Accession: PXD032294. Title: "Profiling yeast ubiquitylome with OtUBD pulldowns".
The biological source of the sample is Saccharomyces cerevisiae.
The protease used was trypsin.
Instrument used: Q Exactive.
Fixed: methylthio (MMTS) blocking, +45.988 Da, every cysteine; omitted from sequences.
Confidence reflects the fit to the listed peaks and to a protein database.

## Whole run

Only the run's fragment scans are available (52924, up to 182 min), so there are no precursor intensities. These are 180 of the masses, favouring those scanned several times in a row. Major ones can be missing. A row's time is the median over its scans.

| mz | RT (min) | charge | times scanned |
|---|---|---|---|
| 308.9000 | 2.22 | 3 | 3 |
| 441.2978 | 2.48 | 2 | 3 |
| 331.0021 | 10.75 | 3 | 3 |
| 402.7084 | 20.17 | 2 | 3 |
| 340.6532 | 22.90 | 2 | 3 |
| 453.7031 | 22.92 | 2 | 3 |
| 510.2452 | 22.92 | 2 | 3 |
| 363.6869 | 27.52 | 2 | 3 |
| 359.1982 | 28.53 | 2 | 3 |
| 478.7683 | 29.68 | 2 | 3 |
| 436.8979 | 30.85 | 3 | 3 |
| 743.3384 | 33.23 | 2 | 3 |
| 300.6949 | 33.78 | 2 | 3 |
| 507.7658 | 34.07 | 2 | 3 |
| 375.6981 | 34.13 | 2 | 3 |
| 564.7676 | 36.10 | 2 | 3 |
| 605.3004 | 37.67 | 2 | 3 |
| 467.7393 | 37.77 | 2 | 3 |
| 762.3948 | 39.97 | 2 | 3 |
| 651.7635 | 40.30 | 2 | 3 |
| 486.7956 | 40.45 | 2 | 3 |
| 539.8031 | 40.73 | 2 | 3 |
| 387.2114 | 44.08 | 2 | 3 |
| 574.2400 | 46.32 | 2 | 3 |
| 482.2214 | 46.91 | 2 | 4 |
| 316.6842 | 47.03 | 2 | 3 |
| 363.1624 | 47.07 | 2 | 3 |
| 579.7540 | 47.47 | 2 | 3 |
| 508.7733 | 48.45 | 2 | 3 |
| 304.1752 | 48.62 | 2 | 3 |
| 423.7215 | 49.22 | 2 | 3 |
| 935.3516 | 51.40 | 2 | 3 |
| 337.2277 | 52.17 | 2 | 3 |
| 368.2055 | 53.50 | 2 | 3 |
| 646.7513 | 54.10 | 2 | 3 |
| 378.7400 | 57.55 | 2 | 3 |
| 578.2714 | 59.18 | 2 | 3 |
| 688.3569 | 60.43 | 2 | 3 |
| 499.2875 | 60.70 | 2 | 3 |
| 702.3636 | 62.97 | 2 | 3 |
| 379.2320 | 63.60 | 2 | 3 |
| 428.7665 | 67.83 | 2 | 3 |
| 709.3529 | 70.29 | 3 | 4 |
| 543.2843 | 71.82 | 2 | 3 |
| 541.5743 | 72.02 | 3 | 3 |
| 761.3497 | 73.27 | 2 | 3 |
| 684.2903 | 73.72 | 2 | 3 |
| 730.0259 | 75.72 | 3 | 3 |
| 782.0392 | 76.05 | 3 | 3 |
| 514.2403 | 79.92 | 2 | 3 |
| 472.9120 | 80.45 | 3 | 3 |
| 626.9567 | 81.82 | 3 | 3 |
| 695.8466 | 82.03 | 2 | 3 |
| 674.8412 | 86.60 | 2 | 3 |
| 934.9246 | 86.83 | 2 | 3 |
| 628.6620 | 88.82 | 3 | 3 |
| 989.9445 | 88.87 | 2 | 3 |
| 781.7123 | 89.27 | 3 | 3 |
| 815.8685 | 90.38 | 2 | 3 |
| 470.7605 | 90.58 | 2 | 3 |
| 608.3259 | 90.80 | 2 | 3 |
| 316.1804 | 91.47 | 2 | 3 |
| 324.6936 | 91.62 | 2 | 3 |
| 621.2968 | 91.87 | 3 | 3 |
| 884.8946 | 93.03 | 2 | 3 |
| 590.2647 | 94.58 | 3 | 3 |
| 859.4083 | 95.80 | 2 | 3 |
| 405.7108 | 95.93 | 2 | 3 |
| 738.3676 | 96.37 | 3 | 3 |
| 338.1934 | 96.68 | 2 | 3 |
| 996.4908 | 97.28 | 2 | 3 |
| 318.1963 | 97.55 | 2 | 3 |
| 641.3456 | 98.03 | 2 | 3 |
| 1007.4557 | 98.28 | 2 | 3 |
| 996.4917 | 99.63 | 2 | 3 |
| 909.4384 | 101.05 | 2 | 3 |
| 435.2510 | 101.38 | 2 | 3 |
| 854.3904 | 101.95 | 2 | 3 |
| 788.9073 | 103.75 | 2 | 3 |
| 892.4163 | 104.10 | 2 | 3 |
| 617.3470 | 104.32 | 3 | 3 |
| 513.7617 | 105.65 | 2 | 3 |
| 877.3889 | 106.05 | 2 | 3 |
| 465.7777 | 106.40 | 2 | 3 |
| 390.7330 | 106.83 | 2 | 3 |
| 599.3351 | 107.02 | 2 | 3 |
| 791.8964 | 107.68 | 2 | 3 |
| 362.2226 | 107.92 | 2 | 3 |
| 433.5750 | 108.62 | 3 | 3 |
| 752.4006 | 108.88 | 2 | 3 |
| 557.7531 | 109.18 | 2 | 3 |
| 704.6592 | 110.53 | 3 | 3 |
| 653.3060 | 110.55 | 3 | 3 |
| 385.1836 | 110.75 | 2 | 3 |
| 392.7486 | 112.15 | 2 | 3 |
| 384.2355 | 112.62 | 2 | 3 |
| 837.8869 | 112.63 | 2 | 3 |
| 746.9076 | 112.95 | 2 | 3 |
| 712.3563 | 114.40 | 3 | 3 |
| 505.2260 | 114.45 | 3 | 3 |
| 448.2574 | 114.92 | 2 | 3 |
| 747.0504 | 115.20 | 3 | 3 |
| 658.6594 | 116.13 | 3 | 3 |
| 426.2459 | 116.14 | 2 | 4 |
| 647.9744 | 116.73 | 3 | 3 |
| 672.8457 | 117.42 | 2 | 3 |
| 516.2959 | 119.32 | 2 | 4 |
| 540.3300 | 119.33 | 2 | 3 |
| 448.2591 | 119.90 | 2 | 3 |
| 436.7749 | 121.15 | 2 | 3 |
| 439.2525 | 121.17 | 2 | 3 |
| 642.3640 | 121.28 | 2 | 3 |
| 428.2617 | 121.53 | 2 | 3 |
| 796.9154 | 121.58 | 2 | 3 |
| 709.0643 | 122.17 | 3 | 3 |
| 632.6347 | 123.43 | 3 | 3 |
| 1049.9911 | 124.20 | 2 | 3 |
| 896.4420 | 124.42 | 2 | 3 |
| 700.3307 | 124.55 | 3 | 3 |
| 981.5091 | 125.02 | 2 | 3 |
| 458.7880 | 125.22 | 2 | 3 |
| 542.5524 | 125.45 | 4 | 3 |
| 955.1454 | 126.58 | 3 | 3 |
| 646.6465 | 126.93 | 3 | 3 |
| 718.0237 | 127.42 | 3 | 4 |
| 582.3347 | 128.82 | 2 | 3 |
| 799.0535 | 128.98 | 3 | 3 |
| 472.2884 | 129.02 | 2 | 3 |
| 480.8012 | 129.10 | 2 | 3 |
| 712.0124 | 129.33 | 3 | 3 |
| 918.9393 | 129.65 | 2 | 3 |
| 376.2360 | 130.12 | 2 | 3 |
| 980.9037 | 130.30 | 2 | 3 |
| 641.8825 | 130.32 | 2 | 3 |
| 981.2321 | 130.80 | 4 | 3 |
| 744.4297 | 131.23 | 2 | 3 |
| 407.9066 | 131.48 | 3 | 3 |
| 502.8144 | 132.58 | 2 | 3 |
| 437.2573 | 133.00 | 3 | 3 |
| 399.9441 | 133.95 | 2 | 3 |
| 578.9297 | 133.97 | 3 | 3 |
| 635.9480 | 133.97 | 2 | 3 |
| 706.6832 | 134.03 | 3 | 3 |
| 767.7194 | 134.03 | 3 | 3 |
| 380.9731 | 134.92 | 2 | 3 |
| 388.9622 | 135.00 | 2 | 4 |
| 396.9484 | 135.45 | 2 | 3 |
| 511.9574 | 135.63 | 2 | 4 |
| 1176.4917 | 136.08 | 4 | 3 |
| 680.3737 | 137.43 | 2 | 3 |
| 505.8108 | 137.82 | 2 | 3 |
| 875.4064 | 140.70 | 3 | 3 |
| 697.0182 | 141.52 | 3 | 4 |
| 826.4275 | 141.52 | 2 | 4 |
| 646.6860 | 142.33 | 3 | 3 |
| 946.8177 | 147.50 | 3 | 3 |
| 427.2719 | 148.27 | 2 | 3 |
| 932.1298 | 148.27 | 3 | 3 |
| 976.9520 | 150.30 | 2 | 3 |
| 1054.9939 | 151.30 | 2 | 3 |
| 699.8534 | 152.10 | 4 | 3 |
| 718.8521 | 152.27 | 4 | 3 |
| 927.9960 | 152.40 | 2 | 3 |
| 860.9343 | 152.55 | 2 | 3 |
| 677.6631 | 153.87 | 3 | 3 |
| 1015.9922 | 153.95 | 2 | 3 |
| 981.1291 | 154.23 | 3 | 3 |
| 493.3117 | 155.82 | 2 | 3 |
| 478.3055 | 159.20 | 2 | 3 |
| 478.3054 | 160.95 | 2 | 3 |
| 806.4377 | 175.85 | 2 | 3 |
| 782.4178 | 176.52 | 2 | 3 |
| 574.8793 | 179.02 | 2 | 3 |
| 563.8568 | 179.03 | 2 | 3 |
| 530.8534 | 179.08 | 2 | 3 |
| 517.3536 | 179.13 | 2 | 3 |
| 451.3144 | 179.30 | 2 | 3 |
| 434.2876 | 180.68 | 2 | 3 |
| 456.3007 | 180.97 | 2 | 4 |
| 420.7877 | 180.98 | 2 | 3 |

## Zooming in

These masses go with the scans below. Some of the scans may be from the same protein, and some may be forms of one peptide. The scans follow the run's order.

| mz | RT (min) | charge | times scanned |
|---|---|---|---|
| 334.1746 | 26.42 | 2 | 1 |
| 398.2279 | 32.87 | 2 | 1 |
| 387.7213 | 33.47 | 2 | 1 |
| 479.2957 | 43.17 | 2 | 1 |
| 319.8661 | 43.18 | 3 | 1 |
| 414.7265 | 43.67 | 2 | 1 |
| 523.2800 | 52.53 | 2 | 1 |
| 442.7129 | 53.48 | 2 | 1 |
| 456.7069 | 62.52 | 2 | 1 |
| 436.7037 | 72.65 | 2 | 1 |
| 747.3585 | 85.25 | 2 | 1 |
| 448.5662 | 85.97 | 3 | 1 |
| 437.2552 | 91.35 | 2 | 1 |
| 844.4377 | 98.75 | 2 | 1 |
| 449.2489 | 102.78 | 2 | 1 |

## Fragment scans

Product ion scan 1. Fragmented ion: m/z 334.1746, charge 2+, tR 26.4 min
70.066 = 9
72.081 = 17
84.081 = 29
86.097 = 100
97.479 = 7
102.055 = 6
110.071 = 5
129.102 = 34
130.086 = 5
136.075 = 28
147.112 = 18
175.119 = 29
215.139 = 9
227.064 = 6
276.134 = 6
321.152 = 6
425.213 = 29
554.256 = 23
Peak identities: -
Proposed sequence: no reliable match

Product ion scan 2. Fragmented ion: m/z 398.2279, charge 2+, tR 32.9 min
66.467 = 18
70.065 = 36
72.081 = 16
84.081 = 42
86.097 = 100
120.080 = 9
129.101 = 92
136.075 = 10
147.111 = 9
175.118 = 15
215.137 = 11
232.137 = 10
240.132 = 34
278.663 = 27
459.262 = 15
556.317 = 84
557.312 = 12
Peak identities: 175.118 -> y(1); 232.137 -> y(2); 459.262 -> y(4); 556.317 -> y(5); 278.663 -> y(5)^2; 240.132 -> b(2); 70.065 -> imm P; 84.081 -> imm K-NH3; 86.097 -> imm L/I
Proposed sequence: (-17.03)-QKPNLGR - firm
Source protein: Translation initiation factor RLI1 (RLI1, Q03195)

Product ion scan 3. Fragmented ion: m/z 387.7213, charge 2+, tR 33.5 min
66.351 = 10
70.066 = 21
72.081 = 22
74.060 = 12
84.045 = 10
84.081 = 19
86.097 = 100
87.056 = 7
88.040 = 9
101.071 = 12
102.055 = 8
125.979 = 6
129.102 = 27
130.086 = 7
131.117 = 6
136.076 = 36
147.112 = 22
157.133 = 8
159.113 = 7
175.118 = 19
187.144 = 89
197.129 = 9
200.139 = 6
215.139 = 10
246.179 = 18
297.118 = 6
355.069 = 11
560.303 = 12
Peak identities: 147.112 -> y(1); 246.179 -> y(2); 560.303 -> y(5); 215.139 -> b(2); 129.102 -> y(1)-H2O; 130.086 -> y(1)-NH3; 197.129 -> b(2)-H2O; 74.060 -> a(1); 187.144 -> a(2); 72.081 -> imm V; 84.045 -> imm Q-NH3; 84.081 -> imm K-NH3; 86.097 -> imm L/I; 88.040 -> imm D; 101.071 -> imm Q
Proposed sequence: TLQADVK - speculative
Source protein: rRNA-processing protein UTP23 (UTP23, Q12339), if the peptide is right

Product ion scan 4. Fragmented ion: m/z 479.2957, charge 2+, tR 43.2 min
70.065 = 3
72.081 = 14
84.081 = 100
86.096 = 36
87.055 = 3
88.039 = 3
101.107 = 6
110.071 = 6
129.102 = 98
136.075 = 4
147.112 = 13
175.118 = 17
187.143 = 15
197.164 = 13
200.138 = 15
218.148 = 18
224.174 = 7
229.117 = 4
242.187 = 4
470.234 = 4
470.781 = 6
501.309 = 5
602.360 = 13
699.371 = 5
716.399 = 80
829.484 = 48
Peak identities: 175.118 -> y(1); 501.309 -> y(4); 602.360 -> y(5); 716.399 -> y(6); 829.484 -> y(7); 242.187 -> b(2); 699.371 -> y(6)-NH3; 224.174 -> b(2)-H2O; 101.107 -> a(1); 470.781 -> precursor-NH3^2; 72.081 -> imm V; 84.081 -> imm K-NH3; 86.096 -> imm L/I; 87.055 -> imm N
Proposed sequence: KLNTNVIR - firm
Source protein: 1,3-beta-glucanosyltransferase GAS1 (GAS1, P22146)

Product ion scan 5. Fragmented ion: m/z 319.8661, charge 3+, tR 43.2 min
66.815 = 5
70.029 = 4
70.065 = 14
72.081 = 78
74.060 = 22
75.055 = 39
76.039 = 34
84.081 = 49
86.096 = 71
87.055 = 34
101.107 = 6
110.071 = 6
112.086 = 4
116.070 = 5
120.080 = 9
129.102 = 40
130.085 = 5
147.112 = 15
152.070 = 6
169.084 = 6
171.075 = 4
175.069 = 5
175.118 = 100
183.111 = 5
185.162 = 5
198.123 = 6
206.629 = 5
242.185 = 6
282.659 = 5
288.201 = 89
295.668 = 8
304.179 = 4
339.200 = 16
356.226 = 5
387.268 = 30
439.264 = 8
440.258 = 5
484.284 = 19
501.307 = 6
The same neutral mass as scan 4, in a different charge state and at about the same time. Recurring here: scan 4's b(2), y(1) and y(4).
Peak identities: 175.118 -> y(1); 288.201 -> y(2); 387.268 -> y(3); 501.307 -> y(4); 242.185 -> b(2); 356.226 -> b(3); 484.284 -> y(4)-NH3; 339.200 -> b(3)-NH3; 439.264 -> b(4)-H2O; 101.107 -> a(1); 72.081 -> imm V; 74.060 -> imm T; 84.081 -> imm K-NH3; 86.096 -> imm L/I; 87.055 -> imm N; 112.086 -> imm R-NH3
Proposed sequence: KLNTNVIR - firm
Source protein: 1,3-beta-glucanosyltransferase GAS1 (GAS1, P22146)

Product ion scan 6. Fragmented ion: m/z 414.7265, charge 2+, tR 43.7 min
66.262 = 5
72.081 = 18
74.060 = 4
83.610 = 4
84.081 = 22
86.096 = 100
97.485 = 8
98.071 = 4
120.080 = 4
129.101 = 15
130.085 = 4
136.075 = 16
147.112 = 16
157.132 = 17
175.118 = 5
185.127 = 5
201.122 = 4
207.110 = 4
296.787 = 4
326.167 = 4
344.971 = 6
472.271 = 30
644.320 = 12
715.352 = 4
Peak identities: 147.112 -> y(1); 472.271 -> y(4); 644.320 -> y(6); 715.352 -> y(7); 185.127 -> b(2); 129.101 -> y(1)-H2O; 130.085 -> y(1)-NH3; 157.132 -> a(2); 326.167 -> int DPI; 84.081 -> imm K-NH3; 86.096 -> imm L/I
Proposed sequence: LAGDPIDK - firm
Source protein: Chromatin structure-remodeling complex subunit RSC7 (NPL6, P32832)

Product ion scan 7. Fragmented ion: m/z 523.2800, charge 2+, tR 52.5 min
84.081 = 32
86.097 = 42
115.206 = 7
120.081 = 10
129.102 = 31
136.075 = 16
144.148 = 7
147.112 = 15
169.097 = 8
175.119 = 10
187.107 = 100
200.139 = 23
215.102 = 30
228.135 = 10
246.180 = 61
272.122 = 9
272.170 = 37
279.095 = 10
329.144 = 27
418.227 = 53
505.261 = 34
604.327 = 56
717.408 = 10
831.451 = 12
Peak identities: 147.112 -> y(1); 418.227 -> y(4); 505.261 -> y(5); 604.327 -> y(6); 717.408 -> y(7); 831.451 -> y(8); 215.102 -> b(2); 329.144 -> b(3); 129.102 -> y(1)-H2O; 187.107 -> a(2); 200.139 -> int NI-CO; 228.135 -> int NI; 272.122 -> int SPS; 84.081 -> imm K-NH3; 86.097 -> imm L/I
Proposed sequence: DVNIVSPSSK - firm
Source protein: Cell wall synthesis protein KRE9 (KRE9, P39005)

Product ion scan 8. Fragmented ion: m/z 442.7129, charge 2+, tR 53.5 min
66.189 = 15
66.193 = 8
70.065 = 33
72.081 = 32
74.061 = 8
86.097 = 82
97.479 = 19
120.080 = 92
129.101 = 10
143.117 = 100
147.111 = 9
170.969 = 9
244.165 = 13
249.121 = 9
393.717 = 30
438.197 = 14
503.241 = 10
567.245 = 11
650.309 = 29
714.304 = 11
Peak identities: 147.111 -> y(1); 438.197 -> y(4); 567.245 -> y(5); 714.304 -> y(6); 129.101 -> y(1)-H2O; 143.117 -> a(2); 86.097 -> imm L/I; 120.080 -> imm F
Proposed sequence: GLFESGM(+15.99)K - fair
Source protein: Translocation protein SEC72 (SEC72, P39742), if the peptide is right

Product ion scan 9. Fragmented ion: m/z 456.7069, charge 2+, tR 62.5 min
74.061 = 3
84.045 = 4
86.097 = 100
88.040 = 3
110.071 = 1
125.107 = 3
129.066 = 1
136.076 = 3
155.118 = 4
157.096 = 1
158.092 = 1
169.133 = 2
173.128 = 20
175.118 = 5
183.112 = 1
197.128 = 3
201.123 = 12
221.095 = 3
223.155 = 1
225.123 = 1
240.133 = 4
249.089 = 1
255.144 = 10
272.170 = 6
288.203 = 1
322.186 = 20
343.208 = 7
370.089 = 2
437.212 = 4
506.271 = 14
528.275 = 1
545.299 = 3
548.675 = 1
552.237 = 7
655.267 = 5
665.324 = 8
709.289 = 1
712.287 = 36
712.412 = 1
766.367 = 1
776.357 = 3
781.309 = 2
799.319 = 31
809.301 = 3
Peak identities: 175.118 -> y(1); 272.170 -> y(2); 343.208 -> y(3); 506.271 -> y(4); 655.267 -> y(5); 712.287 -> y(6); 799.319 -> y(7); 201.123 -> b(2); 158.092 -> y(1)-NH3; 255.144 -> y(2)-NH3; 781.309 -> y(7)-H2O; 183.112 -> b(2)-H2O; 240.133 -> b(3)-H2O; 173.128 -> a(2); 370.089 -> int GCY; 86.097 -> imm L/I; 136.076 -> imm Y
Proposed sequence: LSGCYAPR - firm
Source protein: Small ribosomal subunit protein eS4B (RPS4B, P0CX36)

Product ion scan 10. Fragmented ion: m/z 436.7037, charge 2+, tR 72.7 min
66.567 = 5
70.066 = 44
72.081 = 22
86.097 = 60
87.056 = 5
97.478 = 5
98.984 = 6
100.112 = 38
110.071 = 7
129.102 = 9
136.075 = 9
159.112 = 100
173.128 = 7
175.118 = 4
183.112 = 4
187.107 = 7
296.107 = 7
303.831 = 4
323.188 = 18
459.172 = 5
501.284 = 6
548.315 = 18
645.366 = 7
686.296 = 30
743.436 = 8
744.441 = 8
Peak identities: 296.107 -> y(2); 459.172 -> y(3); 686.296 -> y(6); 187.107 -> b(2); 129.102 -> y(1)-H2O; 159.112 -> a(2); 72.081 -> imm V; 86.097 -> imm L/I; 136.075 -> imm Y
Proposed sequence: SVGGLYCK - good
Source protein: Beta-glucosidase-like protein NCA3, mitochondrial (NCA3, P46955) (or a close relative)

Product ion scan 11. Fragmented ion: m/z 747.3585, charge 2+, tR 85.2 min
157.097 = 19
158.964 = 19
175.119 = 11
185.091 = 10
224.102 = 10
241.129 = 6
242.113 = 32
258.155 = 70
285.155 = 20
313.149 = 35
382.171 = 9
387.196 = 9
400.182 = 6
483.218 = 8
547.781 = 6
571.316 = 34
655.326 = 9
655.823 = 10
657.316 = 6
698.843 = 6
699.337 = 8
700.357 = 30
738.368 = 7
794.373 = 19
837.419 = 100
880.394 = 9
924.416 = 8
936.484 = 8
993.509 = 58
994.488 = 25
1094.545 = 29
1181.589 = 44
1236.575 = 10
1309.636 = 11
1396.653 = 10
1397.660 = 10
Peak identities: 175.119 -> y(1); 993.509 -> y(9); 547.781 -> y(10)^2; 1181.589 -> y(11)
Proposed sequence: SSHSTRKSSSSDAR isolated at M+1 - good
Source protein: Negative regulator of sporulation PMD1 (PMD1, P32634)

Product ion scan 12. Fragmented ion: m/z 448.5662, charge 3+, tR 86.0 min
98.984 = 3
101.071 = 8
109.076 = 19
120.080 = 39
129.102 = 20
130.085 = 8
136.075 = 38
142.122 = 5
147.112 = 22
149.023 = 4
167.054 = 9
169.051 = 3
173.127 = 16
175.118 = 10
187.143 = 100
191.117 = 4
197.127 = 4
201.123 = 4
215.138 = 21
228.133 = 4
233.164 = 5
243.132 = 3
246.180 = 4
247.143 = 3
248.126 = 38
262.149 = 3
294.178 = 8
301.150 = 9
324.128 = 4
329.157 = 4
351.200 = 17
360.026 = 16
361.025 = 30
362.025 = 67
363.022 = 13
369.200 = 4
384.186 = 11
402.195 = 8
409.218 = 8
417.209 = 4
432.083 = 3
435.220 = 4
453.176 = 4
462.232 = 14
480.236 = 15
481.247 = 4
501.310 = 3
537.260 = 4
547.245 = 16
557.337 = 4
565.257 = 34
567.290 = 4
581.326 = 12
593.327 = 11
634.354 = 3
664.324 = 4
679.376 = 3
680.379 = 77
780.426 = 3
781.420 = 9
Peak identities: -
Proposed sequence: unassigned

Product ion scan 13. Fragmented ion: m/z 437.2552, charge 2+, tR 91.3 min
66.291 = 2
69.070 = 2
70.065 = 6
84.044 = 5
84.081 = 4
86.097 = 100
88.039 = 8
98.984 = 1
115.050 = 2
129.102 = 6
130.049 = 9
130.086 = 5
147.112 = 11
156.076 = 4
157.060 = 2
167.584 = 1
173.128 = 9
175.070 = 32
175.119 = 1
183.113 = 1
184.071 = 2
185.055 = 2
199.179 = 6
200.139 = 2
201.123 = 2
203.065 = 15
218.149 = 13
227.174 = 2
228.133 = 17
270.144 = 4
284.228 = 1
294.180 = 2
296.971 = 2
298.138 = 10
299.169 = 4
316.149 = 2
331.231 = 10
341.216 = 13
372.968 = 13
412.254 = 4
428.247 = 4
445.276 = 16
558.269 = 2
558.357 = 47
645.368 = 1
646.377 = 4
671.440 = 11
Peak identities: 147.112 -> y(1); 218.149 -> y(2); 331.231 -> y(3); 445.276 -> y(4); 558.357 -> y(5); 671.440 -> y(6); 203.065 -> b(2); 316.149 -> b(3); 129.102 -> y(1)-H2O; 130.086 -> y(1)-NH3; 200.139 -> y(2)-H2O; 201.123 -> y(2)-NH3; 185.055 -> b(2)-H2O; 298.138 -> b(3)-H2O; 88.039 -> a(1); 175.070 -> a(2); 428.247 -> precursor-H2O^2; 199.179 -> int IL-CO; 227.174 -> int IL; 228.133 -> int LN; 299.169 -> int NLA; 341.216 -> int ILN; 412.254 -> int LNLA; 84.081 -> imm K-NH3; 86.097 -> imm L/I
Proposed sequence: DSILNLAK - firm
Source protein: Branched-chain-amino-acid aminotransferase, cytosolic (BAT2, P47176)

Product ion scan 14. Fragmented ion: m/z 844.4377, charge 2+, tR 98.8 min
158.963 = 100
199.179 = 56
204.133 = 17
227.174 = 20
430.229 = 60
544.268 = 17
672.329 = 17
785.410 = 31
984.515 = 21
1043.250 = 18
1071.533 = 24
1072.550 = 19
Peak identities: 204.133 -> y(2); 430.229 -> y(4); 544.268 -> y(5); 672.329 -> y(6); 785.410 -> y(7); 984.515 -> y(9); 1071.533 -> y(10); 227.174 -> b(2); 199.179 -> a(2)
Proposed sequence: LIENFSAQLQNPEGK - firm
Source protein: Ribonucleoside-diphosphate reductase small chain 2 (RNR4, P49723)

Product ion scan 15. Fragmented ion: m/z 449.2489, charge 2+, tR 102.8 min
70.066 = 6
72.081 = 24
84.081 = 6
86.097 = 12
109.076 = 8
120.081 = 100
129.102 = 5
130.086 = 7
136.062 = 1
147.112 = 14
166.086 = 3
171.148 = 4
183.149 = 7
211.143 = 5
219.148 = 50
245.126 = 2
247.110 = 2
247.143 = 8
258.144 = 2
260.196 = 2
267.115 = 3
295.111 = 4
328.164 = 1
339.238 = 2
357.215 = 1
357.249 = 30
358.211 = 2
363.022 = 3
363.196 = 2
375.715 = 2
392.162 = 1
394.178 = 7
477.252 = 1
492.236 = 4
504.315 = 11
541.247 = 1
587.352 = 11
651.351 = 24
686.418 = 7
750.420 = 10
Peak identities: 147.112 -> y(1); 260.196 -> y(2); 357.249 -> y(3); 504.315 -> y(4); 651.351 -> y(5); 750.420 -> y(6); 375.715 -> y(6)^2; 247.143 -> b(2); 394.178 -> b(3); 541.247 -> b(4); 129.102 -> y(1)-H2O; 130.086 -> y(1)-NH3; 339.238 -> y(3)-H2O; 587.352 -> y(5)-CH4SO; 686.418 -> y(6)-CH4SO; 219.148 -> a(2); 183.149 -> int PI-CO; 211.143 -> int PI; 245.126 -> int FP; 247.110 -> int VM(+15.99); 267.115 -> int M(+15.99)F-CO; 295.111 -> int M(+15.99)F; 358.211 -> int FPI; 392.162 -> int M(+15.99)FP; 70.066 -> imm P; 72.081 -> imm V; 84.081 -> imm K-NH3; 86.097 -> imm L/I; 120.081 -> imm F
Proposed sequence: FVM(+15.99)FPIK - firm
Source protein: Ribonucleoside-diphosphate reductase small chain 2 (RNR4, P49723)

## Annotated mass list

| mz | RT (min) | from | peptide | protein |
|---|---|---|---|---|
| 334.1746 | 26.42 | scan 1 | unlabelled | - |
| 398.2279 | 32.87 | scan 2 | (-17.03)-QKPNLGR | RLI1 |
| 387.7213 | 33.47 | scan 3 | TLQADVK (only a guess) | UTP23, if the peptide is right |
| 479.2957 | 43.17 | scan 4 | KLNTNVIR | GAS1 |
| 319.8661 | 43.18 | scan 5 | KLNTNVIR | GAS1 |
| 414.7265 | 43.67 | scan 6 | LAGDPIDK | NPL6 |
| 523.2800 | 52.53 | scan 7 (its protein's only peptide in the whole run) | DVNIVSPSSK | KRE9 (rests on one peptide) |
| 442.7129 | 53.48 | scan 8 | GLFESGM(+15.99)K (uncertain) | SEC72, if the peptide is right |
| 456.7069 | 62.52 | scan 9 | LSGCYAPR | RPS4B |
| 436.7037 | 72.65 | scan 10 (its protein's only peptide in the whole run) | SVGGLYCK | NCA3 (or a close relative) (rests on one peptide) |
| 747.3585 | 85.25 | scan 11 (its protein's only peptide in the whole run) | SSHSTRKSSSSDAR isolated at M+1 | PMD1 (rests on one peptide) |
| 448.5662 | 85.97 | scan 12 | unlabelled | - |
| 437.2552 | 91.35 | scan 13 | DSILNLAK | BAT2 |
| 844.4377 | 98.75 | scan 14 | LIENFSAQLQNPEGK | RNR4 |
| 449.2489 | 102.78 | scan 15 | FVM(+15.99)FPIK | RNR4 |

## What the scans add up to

- Scans 14 and 15: 2 peptides of Ribonucleoside-diphosphate reductase small chain 2 (RNR4, P49723). These scans cover residues 35-41 and 100-114 of its 345 residues.